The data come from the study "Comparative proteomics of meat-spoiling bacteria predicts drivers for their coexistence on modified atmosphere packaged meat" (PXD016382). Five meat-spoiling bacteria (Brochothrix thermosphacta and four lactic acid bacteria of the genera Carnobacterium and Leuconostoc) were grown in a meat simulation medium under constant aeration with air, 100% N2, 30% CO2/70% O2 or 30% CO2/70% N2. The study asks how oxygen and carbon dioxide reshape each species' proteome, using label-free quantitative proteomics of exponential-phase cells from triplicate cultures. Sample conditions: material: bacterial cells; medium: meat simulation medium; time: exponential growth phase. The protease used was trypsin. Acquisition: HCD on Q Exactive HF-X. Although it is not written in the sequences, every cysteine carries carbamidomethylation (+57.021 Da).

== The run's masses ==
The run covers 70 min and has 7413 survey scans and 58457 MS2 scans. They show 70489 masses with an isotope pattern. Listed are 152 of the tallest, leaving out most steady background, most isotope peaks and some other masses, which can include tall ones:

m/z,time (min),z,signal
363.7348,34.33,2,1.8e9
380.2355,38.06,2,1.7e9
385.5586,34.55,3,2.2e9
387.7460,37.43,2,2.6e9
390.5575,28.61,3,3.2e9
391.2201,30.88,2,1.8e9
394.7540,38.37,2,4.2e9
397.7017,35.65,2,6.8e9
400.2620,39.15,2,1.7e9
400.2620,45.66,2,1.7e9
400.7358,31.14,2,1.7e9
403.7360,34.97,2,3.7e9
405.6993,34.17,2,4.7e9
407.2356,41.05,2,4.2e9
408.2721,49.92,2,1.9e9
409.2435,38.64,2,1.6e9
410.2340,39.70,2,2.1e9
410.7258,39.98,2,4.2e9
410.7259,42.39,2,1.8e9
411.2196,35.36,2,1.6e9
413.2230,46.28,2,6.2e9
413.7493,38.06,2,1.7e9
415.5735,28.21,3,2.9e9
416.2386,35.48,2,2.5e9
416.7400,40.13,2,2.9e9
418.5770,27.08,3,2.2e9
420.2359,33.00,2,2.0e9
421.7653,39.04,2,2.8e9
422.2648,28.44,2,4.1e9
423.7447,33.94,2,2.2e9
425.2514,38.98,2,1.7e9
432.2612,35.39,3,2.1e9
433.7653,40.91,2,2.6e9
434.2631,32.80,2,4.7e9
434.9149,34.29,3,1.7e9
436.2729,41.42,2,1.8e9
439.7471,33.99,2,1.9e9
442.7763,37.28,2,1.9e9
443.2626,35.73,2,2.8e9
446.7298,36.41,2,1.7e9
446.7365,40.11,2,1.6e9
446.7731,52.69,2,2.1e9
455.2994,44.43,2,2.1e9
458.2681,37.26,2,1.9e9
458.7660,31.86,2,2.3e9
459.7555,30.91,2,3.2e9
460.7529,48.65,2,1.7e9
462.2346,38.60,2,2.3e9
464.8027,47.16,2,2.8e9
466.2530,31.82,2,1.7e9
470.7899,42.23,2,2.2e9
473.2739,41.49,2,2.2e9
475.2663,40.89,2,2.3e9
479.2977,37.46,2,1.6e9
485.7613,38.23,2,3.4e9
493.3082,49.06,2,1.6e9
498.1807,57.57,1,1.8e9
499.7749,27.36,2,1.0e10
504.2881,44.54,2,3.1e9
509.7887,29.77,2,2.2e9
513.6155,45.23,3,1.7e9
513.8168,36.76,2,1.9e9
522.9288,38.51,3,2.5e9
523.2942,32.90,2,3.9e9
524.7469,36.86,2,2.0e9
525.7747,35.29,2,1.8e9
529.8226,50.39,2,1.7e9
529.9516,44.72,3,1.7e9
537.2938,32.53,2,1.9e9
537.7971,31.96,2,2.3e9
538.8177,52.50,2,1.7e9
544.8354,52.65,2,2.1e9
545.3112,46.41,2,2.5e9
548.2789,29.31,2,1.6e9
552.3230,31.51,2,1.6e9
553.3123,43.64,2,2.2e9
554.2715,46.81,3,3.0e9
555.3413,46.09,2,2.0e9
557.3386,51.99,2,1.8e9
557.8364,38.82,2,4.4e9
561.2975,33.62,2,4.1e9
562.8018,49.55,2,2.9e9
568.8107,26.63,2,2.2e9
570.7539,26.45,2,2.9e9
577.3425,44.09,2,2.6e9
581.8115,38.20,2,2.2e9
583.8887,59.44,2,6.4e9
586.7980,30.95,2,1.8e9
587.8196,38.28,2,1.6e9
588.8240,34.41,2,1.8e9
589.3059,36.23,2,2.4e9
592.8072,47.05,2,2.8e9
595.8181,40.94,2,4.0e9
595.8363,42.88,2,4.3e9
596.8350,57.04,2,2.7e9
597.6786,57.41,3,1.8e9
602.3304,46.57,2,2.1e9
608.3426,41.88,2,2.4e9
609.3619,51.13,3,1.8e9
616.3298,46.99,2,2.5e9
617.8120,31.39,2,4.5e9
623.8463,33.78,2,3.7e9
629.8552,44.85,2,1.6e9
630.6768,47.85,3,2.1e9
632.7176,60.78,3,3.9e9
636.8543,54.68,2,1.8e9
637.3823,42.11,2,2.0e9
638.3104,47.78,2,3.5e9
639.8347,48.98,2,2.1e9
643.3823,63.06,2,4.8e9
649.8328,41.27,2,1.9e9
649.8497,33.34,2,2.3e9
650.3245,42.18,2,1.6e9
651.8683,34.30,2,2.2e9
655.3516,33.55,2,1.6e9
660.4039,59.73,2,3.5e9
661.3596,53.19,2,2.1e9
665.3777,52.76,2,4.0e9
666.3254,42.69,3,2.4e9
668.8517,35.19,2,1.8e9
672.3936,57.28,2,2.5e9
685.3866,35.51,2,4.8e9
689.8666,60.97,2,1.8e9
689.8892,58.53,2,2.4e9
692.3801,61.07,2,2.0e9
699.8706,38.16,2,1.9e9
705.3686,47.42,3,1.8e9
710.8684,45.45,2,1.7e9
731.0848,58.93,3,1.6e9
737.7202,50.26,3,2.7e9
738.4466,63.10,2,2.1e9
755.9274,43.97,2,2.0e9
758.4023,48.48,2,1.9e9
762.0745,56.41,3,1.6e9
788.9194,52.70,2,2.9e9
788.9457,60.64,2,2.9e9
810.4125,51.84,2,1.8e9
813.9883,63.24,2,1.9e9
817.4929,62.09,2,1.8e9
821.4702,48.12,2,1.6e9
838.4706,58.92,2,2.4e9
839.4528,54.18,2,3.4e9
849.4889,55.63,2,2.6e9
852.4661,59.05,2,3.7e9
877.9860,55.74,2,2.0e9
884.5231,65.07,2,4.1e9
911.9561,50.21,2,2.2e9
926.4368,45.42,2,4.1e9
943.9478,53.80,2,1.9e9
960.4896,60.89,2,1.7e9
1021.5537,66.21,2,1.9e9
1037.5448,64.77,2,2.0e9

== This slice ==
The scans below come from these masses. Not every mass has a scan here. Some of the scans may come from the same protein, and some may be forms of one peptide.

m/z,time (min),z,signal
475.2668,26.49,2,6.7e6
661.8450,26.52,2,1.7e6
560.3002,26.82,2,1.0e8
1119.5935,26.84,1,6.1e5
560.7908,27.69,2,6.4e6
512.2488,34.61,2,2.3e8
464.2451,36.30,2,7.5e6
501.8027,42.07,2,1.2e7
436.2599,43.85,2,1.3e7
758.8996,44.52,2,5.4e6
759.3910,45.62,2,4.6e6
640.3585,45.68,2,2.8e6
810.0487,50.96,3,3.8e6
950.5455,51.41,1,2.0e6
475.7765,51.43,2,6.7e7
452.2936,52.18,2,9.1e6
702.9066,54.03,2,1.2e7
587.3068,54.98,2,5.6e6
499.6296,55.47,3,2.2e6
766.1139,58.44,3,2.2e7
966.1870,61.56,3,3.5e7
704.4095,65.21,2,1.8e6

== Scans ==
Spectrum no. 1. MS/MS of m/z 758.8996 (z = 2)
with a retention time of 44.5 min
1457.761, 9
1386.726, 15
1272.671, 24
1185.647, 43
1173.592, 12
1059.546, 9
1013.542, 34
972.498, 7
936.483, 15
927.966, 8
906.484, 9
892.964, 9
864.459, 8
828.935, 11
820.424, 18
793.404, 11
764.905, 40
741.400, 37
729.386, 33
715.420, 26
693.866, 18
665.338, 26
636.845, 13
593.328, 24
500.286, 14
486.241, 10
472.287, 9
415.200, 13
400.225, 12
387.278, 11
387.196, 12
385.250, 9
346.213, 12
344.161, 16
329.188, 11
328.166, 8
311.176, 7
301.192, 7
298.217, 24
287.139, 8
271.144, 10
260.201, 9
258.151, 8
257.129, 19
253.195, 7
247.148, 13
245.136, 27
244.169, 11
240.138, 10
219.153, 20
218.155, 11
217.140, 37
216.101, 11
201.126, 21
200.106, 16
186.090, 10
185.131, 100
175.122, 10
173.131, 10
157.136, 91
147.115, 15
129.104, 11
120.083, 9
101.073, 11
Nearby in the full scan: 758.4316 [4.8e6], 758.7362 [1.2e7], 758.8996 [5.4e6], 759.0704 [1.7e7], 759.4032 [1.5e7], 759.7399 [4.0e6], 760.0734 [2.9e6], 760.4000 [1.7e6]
Suggested sequence: MIVNGDSTQVDLPK (prob. 0.90)
Matched peaks: 147.115 -> y_1 | 244.169 -> y_2 | 472.287 -> y_4 | 1059.546 -> y_10 | 1173.592 -> y_11 | 1272.671 -> y_12 | 245.136 -> b_2 | 129.104 -> y_1-H2O | 217.140 -> a_2 | 101.073 -> Q immonium

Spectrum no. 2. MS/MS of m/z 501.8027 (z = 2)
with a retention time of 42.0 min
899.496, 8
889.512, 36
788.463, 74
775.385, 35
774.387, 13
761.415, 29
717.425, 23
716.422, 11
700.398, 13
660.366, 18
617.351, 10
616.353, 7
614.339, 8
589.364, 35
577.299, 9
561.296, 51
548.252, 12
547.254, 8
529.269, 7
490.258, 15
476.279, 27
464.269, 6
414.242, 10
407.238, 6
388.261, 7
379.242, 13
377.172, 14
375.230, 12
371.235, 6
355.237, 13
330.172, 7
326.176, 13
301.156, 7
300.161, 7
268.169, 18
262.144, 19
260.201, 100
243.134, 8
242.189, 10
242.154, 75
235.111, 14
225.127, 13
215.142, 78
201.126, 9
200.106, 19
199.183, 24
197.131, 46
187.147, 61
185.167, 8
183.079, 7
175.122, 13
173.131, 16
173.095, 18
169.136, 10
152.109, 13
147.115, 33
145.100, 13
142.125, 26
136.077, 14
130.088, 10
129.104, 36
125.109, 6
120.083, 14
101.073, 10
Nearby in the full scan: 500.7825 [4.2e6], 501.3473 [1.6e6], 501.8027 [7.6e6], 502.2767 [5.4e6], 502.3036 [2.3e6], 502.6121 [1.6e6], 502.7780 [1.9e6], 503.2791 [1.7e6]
Suggested sequence: LTAQITDLK (prob. 0.99)
Matched peaks: 147.115 -> y_1 | 260.201 -> y_2 | 375.230 -> y_3 | 476.279 -> y_4 | 589.364 -> y_5 | 717.425 -> y_6 | 788.463 -> y_7 | 889.512 -> y_8 | 215.142 -> b_2 | 414.242 -> b_4 | 129.104 -> y_1-H2O | 130.088 -> y_1-NH3 | 242.189 -> y_2-H2O | 700.398 -> y_6-NH3 | 197.131 -> b_2-H2O | 268.169 -> b_3-H2O | 187.147 -> a_2 | 145.100 -> int TA-CO | 173.095 -> int TA | 200.106 -> int AQ | 242.154 -> int QI | 301.156 -> int TAQ | 330.172 -> int ITD | 101.073 -> Q immonium

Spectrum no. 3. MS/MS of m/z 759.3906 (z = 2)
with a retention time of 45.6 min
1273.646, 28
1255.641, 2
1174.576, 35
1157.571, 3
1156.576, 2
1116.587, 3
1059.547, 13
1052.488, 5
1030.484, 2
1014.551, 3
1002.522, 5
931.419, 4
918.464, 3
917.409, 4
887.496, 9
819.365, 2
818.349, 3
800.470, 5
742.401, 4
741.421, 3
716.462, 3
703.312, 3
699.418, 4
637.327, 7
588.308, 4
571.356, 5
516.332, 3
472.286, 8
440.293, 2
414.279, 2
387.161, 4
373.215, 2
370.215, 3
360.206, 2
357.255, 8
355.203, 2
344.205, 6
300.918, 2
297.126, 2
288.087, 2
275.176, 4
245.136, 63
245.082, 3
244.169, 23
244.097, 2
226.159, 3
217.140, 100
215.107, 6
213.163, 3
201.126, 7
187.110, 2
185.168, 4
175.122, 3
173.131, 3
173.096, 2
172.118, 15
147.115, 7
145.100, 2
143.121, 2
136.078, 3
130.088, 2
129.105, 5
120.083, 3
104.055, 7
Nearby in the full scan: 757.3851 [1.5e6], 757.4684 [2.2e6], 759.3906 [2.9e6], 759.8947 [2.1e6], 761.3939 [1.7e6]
Compared with scan 1, the neutral mass is about 0.98 Da heavier. Recurring here: that scan's b_2, y_1, y_2, y_4 and y_10. Shifted by that mass: that scan's y_11 to 1174.576, y_12 to 1273.646.
Suggested sequence: MIVN[Deamidated]GDSTQVDLPK (prob. 0.99)
Matched peaks: 147.115 -> y_1 | 244.169 -> y_2 | 357.255 -> y_3 | 472.286 -> y_4 | 571.356 -> y_5 | 699.418 -> y_6 | 800.470 -> y_7 | 887.496 -> y_8 | 1002.522 -> y_9 | 1059.547 -> y_10 | 1174.576 -> y_11 | 1273.646 -> y_12 | 637.327 -> y_12^2+ | 245.136 -> b_2 | 344.205 -> b_3 | 819.365 -> b_8 | 129.105 -> y_1-H2O | 130.088 -> y_1-NH3 | 226.159 -> y_2-H2O | 1156.576 -> y_11-H2O | 1255.641 -> y_12-H2O | 217.140 -> a_2 | 185.168 -> int IV-CO | 187.110 -> int VN[Deamidated]-CO | 213.163 -> int IV | 215.107 -> int VN[Deamidated] | 288.087 -> int N[Deamidated]GD | 104.055 -> M immonium | 1157.571 -> y_11-H2O 13C

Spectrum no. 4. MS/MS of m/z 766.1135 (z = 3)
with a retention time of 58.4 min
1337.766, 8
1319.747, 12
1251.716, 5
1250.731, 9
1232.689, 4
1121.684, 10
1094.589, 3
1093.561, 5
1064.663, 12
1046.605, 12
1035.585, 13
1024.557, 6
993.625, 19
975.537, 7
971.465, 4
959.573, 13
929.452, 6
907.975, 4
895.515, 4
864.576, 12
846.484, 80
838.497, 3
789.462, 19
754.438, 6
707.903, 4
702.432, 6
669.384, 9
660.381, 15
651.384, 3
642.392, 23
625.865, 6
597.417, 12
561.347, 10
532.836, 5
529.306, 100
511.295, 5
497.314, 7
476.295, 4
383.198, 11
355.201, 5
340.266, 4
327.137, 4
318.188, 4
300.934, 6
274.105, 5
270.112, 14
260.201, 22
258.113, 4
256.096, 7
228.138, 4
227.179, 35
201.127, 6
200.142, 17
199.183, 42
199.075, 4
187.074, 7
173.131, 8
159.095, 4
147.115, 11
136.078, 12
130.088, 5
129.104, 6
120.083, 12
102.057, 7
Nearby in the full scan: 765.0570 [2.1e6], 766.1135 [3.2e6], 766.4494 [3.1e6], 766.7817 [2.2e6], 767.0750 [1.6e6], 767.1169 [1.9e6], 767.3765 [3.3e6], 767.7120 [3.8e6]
Suggested sequence: ILLTRPAVEAGESLGFLPGDLK (prob. 0.95)
Matched peaks: 147.115 -> y_1 | 260.201 -> y_2 | 529.306 -> y_5 | 642.392 -> y_6 | 789.462 -> y_7 | 846.484 -> y_8 | 959.573 -> y_9 | 1046.605 -> y_10 | 1035.585 -> y_20^2+ | 227.179 -> b_2 | 340.266 -> b_3 | 597.417 -> b_5 | 864.576 -> b_8 | 993.625 -> b_9 | 497.314 -> b_9^2+ | 1064.663 -> b_10 | 532.836 -> b_10^2+ | 1121.684 -> b_11 | 561.347 -> b_11^2+ | 1250.731 -> b_12 | 625.865 -> b_12^2+ | 1337.766 -> b_13 | 669.384 -> b_13^2+ | 754.438 -> b_15^2+ | 129.104 -> y_1-H2O | 130.088 -> y_1-NH3 | 511.295 -> y_5-H2O | 1319.747 -> b_13-H2O | 660.381 -> b_13-H2O^2+ | 199.183 -> a_2 | 173.131 -> int SL-CO | 187.074 -> int GE | 201.127 -> int SL | 256.096 -> int GES-H2O | 258.113 -> int EAG | 270.112 -> int PGD | 274.105 -> int GES | 318.188 -> int LGF | 383.198 -> int LPGD | 102.057 -> E immonium | 120.083 -> F immonium

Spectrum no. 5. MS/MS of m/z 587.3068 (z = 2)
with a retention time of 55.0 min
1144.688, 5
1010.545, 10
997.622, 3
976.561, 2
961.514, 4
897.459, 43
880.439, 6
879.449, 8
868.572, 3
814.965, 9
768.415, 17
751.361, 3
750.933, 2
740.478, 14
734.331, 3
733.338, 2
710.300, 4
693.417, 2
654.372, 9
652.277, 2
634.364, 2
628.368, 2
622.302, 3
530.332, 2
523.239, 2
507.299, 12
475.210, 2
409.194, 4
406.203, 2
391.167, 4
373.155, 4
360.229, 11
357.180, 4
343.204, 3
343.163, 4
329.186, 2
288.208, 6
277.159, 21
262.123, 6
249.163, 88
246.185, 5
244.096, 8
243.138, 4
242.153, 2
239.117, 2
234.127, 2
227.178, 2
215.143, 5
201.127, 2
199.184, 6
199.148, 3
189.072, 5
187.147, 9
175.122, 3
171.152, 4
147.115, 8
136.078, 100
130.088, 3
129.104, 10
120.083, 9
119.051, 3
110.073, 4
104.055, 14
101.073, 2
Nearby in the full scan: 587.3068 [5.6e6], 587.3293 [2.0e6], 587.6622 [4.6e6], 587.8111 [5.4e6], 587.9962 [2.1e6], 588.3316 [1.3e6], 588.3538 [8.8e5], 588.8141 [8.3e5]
Suggested sequence: YLENFFNVK (prob. 0.90)
Matched peaks: 147.115 -> y_1 | 246.185 -> y_2 | 360.229 -> y_3 | 507.299 -> y_4 | 654.372 -> y_5 | 768.415 -> y_6 | 897.459 -> y_7 | 1010.545 -> y_8 | 277.159 -> b_2 | 406.203 -> b_3 | 129.104 -> y_1-H2O | 130.088 -> y_1-NH3 | 343.204 -> y_3-NH3 | 879.449 -> y_7-H2O | 880.439 -> y_7-NH3 | 249.163 -> a_2 | 215.143 -> int LE-CO | 234.127 -> int NF-CO | 243.138 -> int LE | 244.096 -> int EN | 262.123 -> int NF | 357.180 -> int LEN | 373.155 -> int ENF-H2O | 391.167 -> int ENF | 409.194 -> int NFF | 523.239 -> int NFFN | 120.083 -> F immonium | 136.078 -> Y immonium
Likely also present: MGADLQFEKPILELR, charge 3, m/z 587.33; its peaks: 175.122 -> y_1 | 189.072 -> b_2 | 288.208 -> y_2 | 740.478 -> y_6 | 868.572 -> y_7 | 997.622 -> y_8 | 1144.688 -> y_9

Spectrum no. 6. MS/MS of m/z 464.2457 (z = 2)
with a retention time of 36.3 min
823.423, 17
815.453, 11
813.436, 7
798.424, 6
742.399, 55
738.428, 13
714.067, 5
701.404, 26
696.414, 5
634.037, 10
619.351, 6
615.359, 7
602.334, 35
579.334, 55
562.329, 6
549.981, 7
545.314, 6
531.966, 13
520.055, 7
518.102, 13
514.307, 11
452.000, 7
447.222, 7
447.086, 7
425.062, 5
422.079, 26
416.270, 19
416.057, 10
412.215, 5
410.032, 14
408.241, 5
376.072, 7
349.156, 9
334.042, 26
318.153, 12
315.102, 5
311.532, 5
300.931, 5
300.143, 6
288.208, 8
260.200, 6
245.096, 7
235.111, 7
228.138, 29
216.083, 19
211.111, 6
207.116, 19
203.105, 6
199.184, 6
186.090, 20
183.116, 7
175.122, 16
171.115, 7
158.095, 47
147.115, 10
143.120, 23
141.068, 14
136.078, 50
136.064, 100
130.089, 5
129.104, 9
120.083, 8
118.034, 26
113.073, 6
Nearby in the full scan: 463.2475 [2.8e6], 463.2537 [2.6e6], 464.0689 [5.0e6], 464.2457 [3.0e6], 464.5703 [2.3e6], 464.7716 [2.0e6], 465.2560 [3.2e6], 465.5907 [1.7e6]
Suggested sequence: NAYYQLR (prob. 0.99)
Matched peaks: 175.122 -> y_1 | 288.208 -> y_2 | 416.270 -> y_3 | 579.334 -> y_4 | 742.399 -> y_5 | 813.436 -> y_6 | 186.090 -> b_2 | 349.156 -> b_3 | 158.095 -> a_2 | 136.078 -> Y immonium
Likely also present: LNVGEQIR, charge 2, m/z 464.77; its peaks: 228.138 -> b_2 | 545.314 -> y_4 | 602.334 -> y_5 | 701.404 -> y_6 | 815.453 -> y_7

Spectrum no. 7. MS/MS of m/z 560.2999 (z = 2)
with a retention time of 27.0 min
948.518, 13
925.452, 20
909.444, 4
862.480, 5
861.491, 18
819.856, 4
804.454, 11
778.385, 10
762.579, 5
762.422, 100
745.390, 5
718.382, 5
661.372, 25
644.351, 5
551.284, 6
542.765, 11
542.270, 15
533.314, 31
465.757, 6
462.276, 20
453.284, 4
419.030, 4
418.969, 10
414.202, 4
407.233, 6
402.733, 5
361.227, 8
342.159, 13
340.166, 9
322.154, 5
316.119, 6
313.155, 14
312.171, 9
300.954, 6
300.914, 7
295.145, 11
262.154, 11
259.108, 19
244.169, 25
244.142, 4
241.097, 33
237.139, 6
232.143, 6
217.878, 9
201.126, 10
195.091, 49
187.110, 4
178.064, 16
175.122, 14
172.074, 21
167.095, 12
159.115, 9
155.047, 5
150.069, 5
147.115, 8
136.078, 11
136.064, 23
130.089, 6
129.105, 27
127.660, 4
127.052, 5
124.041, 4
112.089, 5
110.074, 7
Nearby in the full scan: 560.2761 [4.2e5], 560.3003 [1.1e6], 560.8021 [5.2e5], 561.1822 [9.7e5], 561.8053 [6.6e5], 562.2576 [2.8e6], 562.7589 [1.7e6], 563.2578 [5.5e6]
Suggested sequence: GNSVTQATVSR (prob. 0.99)
Matched peaks: 175.122 -> y_1 | 262.154 -> y_2 | 361.227 -> y_3 | 462.276 -> y_4 | 533.314 -> y_5 | 661.372 -> y_6 | 762.422 -> y_7 | 861.491 -> y_8 | 948.518 -> y_9 | 172.074 -> b_2 | 259.108 -> b_3 | 244.142 -> y_2-H2O | 644.351 -> y_6-NH3 | 745.390 -> y_7-NH3 | 465.757 -> y_9-H2O^2+ | 155.047 -> b_2-NH3 | 241.097 -> b_3-H2O | 340.166 -> b_4-H2O | 159.115 -> int SV-CO | 187.110 -> int SV | 201.126 -> int VT | 112.089 -> R-NH3 immonium

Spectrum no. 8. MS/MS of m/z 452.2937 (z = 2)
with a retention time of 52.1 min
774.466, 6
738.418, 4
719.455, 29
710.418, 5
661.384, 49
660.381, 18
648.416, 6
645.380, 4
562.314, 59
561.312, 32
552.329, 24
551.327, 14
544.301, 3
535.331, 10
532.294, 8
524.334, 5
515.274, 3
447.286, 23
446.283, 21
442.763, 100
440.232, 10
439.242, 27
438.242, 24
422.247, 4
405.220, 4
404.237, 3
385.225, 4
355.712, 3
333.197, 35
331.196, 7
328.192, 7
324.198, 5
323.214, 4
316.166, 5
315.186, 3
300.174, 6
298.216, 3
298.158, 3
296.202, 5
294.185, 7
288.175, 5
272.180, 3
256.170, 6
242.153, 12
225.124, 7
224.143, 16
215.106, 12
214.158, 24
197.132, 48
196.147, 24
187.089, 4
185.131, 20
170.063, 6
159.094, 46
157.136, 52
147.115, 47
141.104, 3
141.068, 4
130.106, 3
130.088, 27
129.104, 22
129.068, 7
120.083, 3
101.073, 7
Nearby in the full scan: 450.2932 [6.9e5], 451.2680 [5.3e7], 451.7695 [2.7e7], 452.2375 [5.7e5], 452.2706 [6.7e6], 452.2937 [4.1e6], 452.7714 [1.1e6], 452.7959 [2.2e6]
Suggested sequence: AIAIIQFK (prob. 0.99)
Matched peaks: 147.115 -> y_1 | 294.185 -> y_2 | 422.247 -> y_3 | 535.331 -> y_4 | 648.416 -> y_5 | 719.455 -> y_6 | 185.131 -> b_2 | 256.170 -> b_3 | 129.104 -> y_1-H2O | 130.088 -> y_1-NH3 | 404.237 -> y_3-H2O | 405.220 -> y_3-NH3 | 157.136 -> a_2 | 298.216 -> int IAI | 101.073 -> Q immonium | 120.083 -> F immonium | 130.106 -> y_1-H2O 13C

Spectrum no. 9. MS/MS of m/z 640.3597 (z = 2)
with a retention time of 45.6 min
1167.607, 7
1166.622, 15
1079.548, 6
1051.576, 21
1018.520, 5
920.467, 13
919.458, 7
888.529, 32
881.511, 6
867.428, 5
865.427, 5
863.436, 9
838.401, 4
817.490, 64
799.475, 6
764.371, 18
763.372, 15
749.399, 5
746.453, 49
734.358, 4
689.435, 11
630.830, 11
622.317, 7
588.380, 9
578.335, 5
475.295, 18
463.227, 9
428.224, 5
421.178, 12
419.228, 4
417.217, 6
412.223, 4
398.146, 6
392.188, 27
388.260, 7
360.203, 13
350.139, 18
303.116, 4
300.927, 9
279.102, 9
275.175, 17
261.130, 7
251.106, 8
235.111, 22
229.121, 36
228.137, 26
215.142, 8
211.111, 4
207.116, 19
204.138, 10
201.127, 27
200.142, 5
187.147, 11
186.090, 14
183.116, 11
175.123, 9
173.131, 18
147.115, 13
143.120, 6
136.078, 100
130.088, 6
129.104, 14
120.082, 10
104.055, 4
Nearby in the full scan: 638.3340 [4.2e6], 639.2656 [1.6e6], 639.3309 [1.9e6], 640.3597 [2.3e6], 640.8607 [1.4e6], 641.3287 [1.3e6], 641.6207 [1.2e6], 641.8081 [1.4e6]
Suggested sequence: IDYAAGTISIAGK (prob. 0.99)
Matched peaks: 147.115 -> y_1 | 204.138 -> y_2 | 275.175 -> y_3 | 388.260 -> y_4 | 475.295 -> y_5 | 588.380 -> y_6 | 689.435 -> y_7 | 746.453 -> y_8 | 817.490 -> y_9 | 888.529 -> y_10 | 1166.622 -> y_12 | 229.121 -> b_2 | 392.188 -> b_3 | 463.227 -> b_4 | 129.104 -> y_1-H2O | 130.088 -> y_1-NH3 | 799.475 -> y_9-H2O | 211.111 -> b_2-H2O | 201.127 -> a_2 | 187.147 -> int TI-CO | 207.116 -> int YA-CO | 215.142 -> int TI | 235.111 -> int YA | 251.106 -> int DY-CO | 279.102 -> int DY | 350.139 -> int DYA | 421.178 -> int DYAA | 136.078 -> Y immonium

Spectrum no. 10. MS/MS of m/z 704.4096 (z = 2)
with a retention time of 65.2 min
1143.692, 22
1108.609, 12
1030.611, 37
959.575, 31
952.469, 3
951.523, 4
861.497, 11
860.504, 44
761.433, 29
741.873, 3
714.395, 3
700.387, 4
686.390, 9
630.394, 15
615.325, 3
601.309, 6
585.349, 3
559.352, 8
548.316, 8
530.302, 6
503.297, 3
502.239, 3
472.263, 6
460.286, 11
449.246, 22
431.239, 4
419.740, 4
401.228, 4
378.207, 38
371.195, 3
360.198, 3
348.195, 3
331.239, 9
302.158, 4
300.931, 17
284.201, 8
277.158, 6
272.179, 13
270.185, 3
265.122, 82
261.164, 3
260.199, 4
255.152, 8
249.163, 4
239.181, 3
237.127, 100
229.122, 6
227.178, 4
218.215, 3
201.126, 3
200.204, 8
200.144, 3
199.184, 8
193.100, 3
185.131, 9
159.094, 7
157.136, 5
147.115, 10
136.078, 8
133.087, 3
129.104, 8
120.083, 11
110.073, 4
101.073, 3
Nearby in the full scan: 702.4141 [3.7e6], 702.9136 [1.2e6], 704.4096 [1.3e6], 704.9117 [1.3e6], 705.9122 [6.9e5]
Suggested sequence: TYLAVVMAVEALK (prob. 0.99)
Matched peaks: 147.115 -> y_1 | 260.199 -> y_2 | 331.239 -> y_3 | 460.286 -> y_4 | 559.352 -> y_5 | 630.394 -> y_6 | 761.433 -> y_7 | 860.504 -> y_8 | 959.575 -> y_9 | 1030.611 -> y_10 | 1143.692 -> y_11 | 265.122 -> b_2 | 378.207 -> b_3 | 449.246 -> b_4 | 548.316 -> b_5 | 129.104 -> y_1-H2O | 360.198 -> b_3-H2O | 431.239 -> b_4-H2O | 530.302 -> b_5-H2O | 237.127 -> a_2 | 157.136 -> int LA-CO | 185.131 -> int LA | 201.126 -> int VE-CO | 229.122 -> int VE | 249.163 -> int YL-CO | 270.185 -> int AVV | 277.158 -> int YL | 284.201 -> int LAV | 302.158 -> int VMA | 348.195 -> int YLA | 371.195 -> int AVEA | 401.228 -> int AVVM | 136.078 -> Y immonium

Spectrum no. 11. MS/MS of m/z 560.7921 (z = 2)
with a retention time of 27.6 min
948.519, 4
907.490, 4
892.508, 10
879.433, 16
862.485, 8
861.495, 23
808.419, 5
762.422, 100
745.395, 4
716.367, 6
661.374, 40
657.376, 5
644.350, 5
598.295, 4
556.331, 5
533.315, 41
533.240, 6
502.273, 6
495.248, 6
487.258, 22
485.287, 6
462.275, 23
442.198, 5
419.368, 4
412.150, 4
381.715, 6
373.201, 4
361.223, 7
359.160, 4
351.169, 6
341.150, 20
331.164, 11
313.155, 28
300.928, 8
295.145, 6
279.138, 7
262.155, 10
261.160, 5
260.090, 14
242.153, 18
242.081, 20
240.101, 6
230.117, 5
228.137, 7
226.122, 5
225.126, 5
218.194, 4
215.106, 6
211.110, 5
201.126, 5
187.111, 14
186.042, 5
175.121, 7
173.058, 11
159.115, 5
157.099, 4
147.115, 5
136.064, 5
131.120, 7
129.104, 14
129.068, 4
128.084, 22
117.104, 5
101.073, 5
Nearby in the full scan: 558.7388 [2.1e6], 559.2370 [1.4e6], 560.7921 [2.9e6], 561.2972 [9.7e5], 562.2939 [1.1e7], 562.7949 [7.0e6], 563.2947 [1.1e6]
Compared with scan 7, this peptide measures about 0.98 Da heavier. Shared peaks include that scan's y_2, y_3, y_4, y_5, y_6, y_7, y_8 and y_9. Moved by the same mass: that scan's b_2 to 173.058, b_3 to 260.090.
Suggested sequence: GN[Deamidated]SVTQATVSR (prob. 0.98)
Matched peaks: 175.121 -> y_1 | 262.155 -> y_2 | 361.223 -> y_3 | 462.275 -> y_4 | 533.315 -> y_5 | 661.374 -> y_6 | 762.422 -> y_7 | 381.715 -> y_7^2+ | 861.495 -> y_8 | 948.519 -> y_9 | 173.058 -> b_2 | 260.090 -> b_3 | 359.160 -> b_4 | 644.350 -> y_6-NH3 | 745.395 -> y_7-NH3 | 373.201 -> y_7-NH3^2+ | 242.081 -> b_3-H2O | 341.150 -> b_4-H2O | 442.198 -> b_5-H2O | 331.164 -> a_4 | 159.115 -> int SV-CO | 187.111 -> int SV | 201.126 -> int VT | 230.117 -> int TQ | 101.073 -> Q immonium

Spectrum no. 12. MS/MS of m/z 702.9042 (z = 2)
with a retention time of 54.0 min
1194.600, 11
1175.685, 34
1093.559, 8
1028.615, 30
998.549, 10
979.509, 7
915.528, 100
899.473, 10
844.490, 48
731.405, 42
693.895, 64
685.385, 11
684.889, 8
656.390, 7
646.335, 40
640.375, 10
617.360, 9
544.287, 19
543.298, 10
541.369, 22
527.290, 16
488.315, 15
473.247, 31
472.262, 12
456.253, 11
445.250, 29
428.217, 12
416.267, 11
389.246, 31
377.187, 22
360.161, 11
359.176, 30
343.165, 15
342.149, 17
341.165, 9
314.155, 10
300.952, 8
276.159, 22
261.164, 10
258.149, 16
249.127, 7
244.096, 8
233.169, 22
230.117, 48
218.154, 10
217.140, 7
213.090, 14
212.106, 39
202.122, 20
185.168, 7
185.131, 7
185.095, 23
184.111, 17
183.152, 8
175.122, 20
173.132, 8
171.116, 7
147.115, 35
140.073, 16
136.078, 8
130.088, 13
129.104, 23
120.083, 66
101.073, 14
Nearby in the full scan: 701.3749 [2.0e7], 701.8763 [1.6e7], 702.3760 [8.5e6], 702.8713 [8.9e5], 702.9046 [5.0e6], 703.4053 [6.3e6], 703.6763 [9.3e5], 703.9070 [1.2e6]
Suggested sequence: QTFIAINEVIEK (prob. 0.99)
Matched peaks: 147.115 -> y_1 | 276.159 -> y_2 | 389.246 -> y_3 | 488.315 -> y_4 | 617.360 -> y_5 | 731.405 -> y_6 | 844.490 -> y_7 | 915.528 -> y_8 | 1028.615 -> y_9 | 1175.685 -> y_10 | 230.117 -> b_2 | 377.187 -> b_3 | 129.104 -> y_1-H2O | 130.088 -> y_1-NH3 | 258.149 -> y_2-H2O | 212.106 -> b_2-H2O | 213.090 -> b_2-NH3 | 359.176 -> b_3-H2O | 360.161 -> b_3-NH3 | 472.262 -> b_4-H2O | 473.247 -> b_4-NH3 | 543.298 -> b_5-H2O | 544.287 -> b_5-NH3 | 656.390 -> b_6-H2O | 899.473 -> b_8-H2O | 998.549 -> b_9-H2O | 101.073 -> a_1 | 202.122 -> a_2 | 693.895 -> prec-H2O^2+ | 185.131 -> int IA | 233.169 -> int FI-CO | 244.096 -> int NE | 249.127 -> int TF | 261.164 -> int FI | 343.165 -> int NEV | 428.217 -> int AINE | 456.253 -> int INEV | 120.083 -> F immonium

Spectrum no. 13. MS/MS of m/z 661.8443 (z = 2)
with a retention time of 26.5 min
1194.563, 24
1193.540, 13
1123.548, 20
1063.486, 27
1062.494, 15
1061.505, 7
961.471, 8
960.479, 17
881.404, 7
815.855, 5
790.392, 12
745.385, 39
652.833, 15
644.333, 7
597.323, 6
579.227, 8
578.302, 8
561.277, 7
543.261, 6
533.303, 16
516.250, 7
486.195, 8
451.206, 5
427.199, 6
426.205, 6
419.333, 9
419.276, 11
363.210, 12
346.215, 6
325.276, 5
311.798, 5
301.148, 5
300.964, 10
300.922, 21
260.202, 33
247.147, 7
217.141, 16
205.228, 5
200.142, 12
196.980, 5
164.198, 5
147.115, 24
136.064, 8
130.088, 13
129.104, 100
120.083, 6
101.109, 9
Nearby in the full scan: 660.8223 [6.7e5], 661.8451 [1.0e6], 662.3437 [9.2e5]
Suggested sequence: KAYSQPDGSEIK (prob. 0.99)
Matched peaks: 147.115 -> y_1 | 260.202 -> y_2 | 533.303 -> y_5 | 745.385 -> y_7 | 960.479 -> y_9 | 1123.548 -> y_10 | 200.142 -> b_2 | 363.210 -> b_3 | 578.302 -> b_5 | 790.392 -> b_7 | 1063.486 -> b_10 | 129.104 -> y_1-H2O | 130.088 -> y_1-NH3 | 561.277 -> b_5-NH3 | 101.109 -> a_1 | 652.833 -> prec-H2O^2+ | 486.195 -> int PDGSE

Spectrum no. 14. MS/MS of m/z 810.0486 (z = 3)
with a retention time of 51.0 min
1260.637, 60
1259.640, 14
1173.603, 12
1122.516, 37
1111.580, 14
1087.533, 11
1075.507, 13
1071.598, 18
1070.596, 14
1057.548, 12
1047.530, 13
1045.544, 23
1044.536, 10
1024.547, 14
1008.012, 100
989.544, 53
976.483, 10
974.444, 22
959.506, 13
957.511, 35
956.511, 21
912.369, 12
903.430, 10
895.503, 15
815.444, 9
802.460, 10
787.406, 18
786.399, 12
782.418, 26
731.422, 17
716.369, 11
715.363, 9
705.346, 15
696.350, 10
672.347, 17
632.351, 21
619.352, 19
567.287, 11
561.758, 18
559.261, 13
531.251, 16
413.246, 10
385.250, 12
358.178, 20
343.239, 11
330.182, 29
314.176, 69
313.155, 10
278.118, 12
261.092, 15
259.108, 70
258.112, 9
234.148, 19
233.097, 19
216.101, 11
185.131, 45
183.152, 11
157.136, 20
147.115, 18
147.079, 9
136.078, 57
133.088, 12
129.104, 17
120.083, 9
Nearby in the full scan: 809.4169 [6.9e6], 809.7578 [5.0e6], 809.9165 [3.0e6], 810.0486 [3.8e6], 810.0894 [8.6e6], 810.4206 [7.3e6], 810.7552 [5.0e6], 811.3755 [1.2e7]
Suggested sequence: YNGNLIYHGCIPLDDDGSFEK via the M+1 peak (prob. 0.80)
Matched peaks: 147.115 -> y_1 | 567.287 -> y_5 | 912.369 -> y_8 | 1122.516 -> y_10 | 561.758 -> y_10^2+ | 1075.507 -> y_19^2+ | 278.118 -> b_2 | 129.104 -> y_1-H2O | 261.092 -> b_2-NH3 | 120.083 -> F immonium | 136.078 -> Y immonium

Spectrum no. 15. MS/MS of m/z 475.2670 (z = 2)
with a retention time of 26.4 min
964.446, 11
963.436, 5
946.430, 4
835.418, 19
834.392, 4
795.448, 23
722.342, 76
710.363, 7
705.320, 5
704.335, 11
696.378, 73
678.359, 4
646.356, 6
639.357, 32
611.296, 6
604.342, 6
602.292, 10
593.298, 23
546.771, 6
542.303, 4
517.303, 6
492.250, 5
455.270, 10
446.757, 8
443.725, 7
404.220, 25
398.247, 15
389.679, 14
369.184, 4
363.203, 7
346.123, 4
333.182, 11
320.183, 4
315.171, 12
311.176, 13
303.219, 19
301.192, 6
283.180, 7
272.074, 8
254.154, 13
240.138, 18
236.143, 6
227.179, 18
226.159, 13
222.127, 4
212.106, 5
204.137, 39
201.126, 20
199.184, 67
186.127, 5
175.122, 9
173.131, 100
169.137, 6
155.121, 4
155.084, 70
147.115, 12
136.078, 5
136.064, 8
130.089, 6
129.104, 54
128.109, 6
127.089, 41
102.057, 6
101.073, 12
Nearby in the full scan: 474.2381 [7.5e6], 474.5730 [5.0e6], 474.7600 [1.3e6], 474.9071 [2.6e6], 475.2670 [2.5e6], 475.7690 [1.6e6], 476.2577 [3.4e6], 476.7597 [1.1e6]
Suggested sequence: IIETETSR via the M+1 peak (prob. 0.90)
Matched peaks: 175.122 -> y_1 | 363.203 -> y_3 | 492.250 -> y_4 | 593.298 -> y_5 | 722.342 -> y_6 | 835.418 -> y_7 | 227.179 -> b_2 | 704.335 -> y_6-H2O | 705.320 -> y_6-NH3 | 199.184 -> a_2 | 102.057 -> E immonium

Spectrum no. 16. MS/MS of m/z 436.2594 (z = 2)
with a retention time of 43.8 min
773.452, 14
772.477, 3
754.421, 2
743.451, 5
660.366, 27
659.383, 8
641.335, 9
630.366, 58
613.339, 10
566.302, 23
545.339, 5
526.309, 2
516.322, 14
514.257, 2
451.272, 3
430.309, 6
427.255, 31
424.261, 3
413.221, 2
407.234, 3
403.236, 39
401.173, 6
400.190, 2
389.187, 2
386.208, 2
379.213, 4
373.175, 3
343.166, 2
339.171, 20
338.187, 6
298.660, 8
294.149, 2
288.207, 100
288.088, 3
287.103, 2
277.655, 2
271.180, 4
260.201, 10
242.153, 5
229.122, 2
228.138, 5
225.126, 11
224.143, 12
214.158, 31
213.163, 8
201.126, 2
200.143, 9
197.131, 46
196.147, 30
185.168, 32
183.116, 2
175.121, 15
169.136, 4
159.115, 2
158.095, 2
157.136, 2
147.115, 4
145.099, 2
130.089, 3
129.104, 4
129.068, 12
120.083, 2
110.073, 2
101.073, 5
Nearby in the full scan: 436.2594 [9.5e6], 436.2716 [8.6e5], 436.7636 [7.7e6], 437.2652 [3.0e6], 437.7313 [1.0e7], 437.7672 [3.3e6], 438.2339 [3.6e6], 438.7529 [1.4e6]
Suggested sequence: QINIDLR (prob. 0.99)
Matched peaks: 175.121 -> y_1 | 288.207 -> y_2 | 403.236 -> y_3 | 516.322 -> y_4 | 630.366 -> y_5 | 743.451 -> y_6 | 242.153 -> b_2 | 158.095 -> y_1-NH3 | 271.180 -> y_2-NH3 | 386.208 -> y_3-NH3 | 613.339 -> y_5-NH3 | 224.143 -> b_2-H2O | 225.126 -> b_2-NH3 | 338.187 -> b_3-H2O | 339.171 -> b_3-NH3 | 451.272 -> b_4-H2O | 566.302 -> b_5-H2O | 101.073 -> a_1 | 214.158 -> a_2 | 427.255 -> prec-H2O^2+ | 200.143 -> int IN-CO | 201.126 -> int ID-CO | 228.138 -> int IN | 229.122 -> int ID | 343.166 -> int NID

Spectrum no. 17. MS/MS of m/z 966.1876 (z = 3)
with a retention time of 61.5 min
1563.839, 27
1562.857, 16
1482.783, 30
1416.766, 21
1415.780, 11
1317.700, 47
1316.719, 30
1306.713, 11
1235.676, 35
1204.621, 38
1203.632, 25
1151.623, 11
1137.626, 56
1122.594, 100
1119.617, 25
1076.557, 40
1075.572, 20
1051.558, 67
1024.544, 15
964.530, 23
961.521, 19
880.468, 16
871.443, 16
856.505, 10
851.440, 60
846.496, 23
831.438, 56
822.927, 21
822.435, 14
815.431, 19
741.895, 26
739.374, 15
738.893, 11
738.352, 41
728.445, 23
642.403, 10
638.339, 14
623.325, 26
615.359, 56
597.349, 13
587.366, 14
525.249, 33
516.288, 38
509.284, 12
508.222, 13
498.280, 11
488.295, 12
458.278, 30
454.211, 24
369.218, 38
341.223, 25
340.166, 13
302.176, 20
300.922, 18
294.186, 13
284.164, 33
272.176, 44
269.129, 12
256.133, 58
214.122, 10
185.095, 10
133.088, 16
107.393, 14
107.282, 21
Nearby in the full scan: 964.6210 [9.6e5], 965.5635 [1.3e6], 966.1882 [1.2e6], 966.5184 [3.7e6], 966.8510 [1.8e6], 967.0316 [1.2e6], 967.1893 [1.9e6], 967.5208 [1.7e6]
Suggested sequence: VNNTLIMHTLPGNANAIASLIDNSQFK (prob. 0.90)
Matched peaks: 294.186 -> y_2 | 509.284 -> y_4 | 623.325 -> y_5 | 738.352 -> y_6 | 851.440 -> y_7 | 964.530 -> y_8 | 1051.558 -> y_9 | 1122.594 -> y_10 | 1235.676 -> y_11 | 1306.713 -> y_12 | 880.468 -> y_17^2+ | 214.122 -> b_2 | 1024.544 -> b_9 | 1137.626 -> b_10 | 738.893 -> b_14^2+ | 831.438 -> b_16^2+ | 1119.617 -> b_10-H2O | 822.435 -> b_16-H2O^2+ | 822.927 -> b_16-NH3^2+ | 269.129 -> int PGN | 340.166 -> int PGNA | 369.218 -> int TLPG | 454.211 -> int PGNAN | 525.249 -> int PGNANA

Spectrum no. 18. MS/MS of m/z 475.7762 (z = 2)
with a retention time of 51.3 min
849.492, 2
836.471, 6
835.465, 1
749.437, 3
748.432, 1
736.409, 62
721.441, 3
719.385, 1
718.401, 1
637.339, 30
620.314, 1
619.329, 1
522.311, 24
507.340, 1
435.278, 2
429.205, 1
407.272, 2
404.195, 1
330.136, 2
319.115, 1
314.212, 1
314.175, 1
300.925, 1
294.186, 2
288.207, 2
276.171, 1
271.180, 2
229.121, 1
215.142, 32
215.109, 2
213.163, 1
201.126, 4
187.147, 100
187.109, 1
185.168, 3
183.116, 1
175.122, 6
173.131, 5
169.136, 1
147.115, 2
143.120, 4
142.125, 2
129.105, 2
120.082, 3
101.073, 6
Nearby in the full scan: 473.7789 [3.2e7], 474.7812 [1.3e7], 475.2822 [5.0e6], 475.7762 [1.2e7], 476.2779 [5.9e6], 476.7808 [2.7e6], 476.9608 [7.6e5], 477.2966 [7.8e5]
Suggested sequence: TLVDSFIR (prob. 0.99)
Matched peaks: 175.122 -> y_1 | 288.207 -> y_2 | 435.278 -> y_3 | 522.311 -> y_4 | 637.339 -> y_5 | 736.409 -> y_6 | 849.492 -> y_7 | 215.142 -> b_2 | 314.212 -> b_3 | 271.180 -> y_2-NH3 | 619.329 -> y_5-H2O | 620.314 -> y_5-NH3 | 718.401 -> y_6-H2O | 719.385 -> y_6-NH3 | 187.147 -> a_2 | 185.168 -> int LV-CO | 213.163 -> int LV | 120.082 -> F immonium

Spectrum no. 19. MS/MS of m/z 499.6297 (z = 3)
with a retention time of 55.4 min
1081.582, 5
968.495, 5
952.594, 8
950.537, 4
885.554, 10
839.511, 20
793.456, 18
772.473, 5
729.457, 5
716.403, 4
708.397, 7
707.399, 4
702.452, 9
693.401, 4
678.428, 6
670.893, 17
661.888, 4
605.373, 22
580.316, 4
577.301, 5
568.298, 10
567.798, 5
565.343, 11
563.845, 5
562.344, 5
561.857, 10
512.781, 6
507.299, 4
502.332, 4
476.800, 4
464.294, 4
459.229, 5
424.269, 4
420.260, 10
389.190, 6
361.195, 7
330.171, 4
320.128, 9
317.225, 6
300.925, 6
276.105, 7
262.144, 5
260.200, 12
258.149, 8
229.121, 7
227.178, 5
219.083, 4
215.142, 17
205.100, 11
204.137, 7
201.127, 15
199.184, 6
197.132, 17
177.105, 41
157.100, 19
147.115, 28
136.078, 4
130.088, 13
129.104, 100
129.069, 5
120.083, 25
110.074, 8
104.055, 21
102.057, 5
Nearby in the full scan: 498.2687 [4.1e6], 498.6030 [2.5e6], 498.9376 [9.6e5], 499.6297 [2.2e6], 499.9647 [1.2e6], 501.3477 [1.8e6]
Suggested sequence: GVMSGLIHSELLLK (prob. 0.99)
Matched peaks: 147.115 -> y_1 | 260.200 -> y_2 | 702.452 -> y_6 | 839.511 -> y_7 | 420.260 -> y_7^2+ | 952.594 -> y_8 | 476.800 -> y_8^2+ | 561.857 -> y_10^2+ | 605.373 -> y_11^2+ | 670.893 -> y_12^2+ | 157.100 -> b_2 | 130.088 -> y_1-NH3 | 661.888 -> y_12-H2O^2+ | 129.104 -> a_2 | 199.184 -> int LI-CO | 219.083 -> int MS | 227.178 -> int LI | 258.149 -> int SGL | 276.105 -> int MSG | 330.171 -> int SEL | 389.190 -> int MSGL | 102.057 -> E immonium | 104.055 -> M immonium | 110.074 -> H immonium

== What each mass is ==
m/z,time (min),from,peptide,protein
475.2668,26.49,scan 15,IIETETSR via the M+1 peak,fbp
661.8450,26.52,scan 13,KAYSQPDGSEIK,fbp
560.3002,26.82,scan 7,GNSVTQATVSR,argR
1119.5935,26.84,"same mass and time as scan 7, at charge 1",GNSVTQATVSR,argR
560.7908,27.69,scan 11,GN[Deamidated]SVTQATVSR,argR
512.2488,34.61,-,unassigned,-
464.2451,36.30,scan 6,NAYYQLR,fbp
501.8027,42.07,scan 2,LTAQITDLK,fbp
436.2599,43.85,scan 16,QINIDLR,PhoH-like protein (A0A1D2LDX6)
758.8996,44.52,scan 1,MIVNGDSTQVDLPK,PhoH-like protein (A0A1D2LDX6)
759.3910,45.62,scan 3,MIVN[Deamidated]GDSTQVDLPK,PhoH-like protein (A0A1D2LDX6)
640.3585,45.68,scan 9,IDYAAGTISIAGK,fbp
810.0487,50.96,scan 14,YNGNLIYHGCIPLDDDGSFEK via the M+1 peak (uncertain),"fbp, if the peptide is right"
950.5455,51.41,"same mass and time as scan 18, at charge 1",TLVDSFIR,argR
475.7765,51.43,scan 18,TLVDSFIR,argR
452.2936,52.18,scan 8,AIAIIQFK,fbp
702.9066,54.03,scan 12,QTFIAINEVIEK,PhoH-like protein (A0A1D2LDX6)
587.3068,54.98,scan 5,YLENFFNVK,PhoH-like protein (A0A1D2LDX6)
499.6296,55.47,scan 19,GVMSGLIHSELLLK,PhoH-like protein (A0A1D2LDX6)
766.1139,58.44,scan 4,ILLTRPAVEAGESLGFLPGDLK,PhoH-like protein (A0A1D2LDX6)
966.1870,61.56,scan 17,VNNTLIMHTLPGNANAIASLIDNSQFK,argR
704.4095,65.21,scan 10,TYLAVVMAVEALK,PhoH-like protein (A0A1D2LDX6)

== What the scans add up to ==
- Scans 1, 3, 4, 5, 10, 12, 16 and 19: 7 peptides of PhoH-like protein (CNY62_09665, A0A1D2LDX6). These scans cover residues 33-41, 63-81, 146-158, 165-186 and 262-289 of its 336 residues.
- Scans 2, 6, 8, 9, 13 and 15: 6 peptides of Fructose-1,6-bisphosphatase class 3 (fbp, A0A1D2LZ08). These scans cover residues 310-317, 340-352, 453-464, 507-513, 613-620 and 632-640 of its 656 residues. Scan 14 may belong here too.
- Scans 7, 11, 17 and 18: 3 peptides of Arginine repressor (argR, A0A1D2LVQ4). These scans cover residues 33-43, 79-86 and 90-116 of its 149 residues.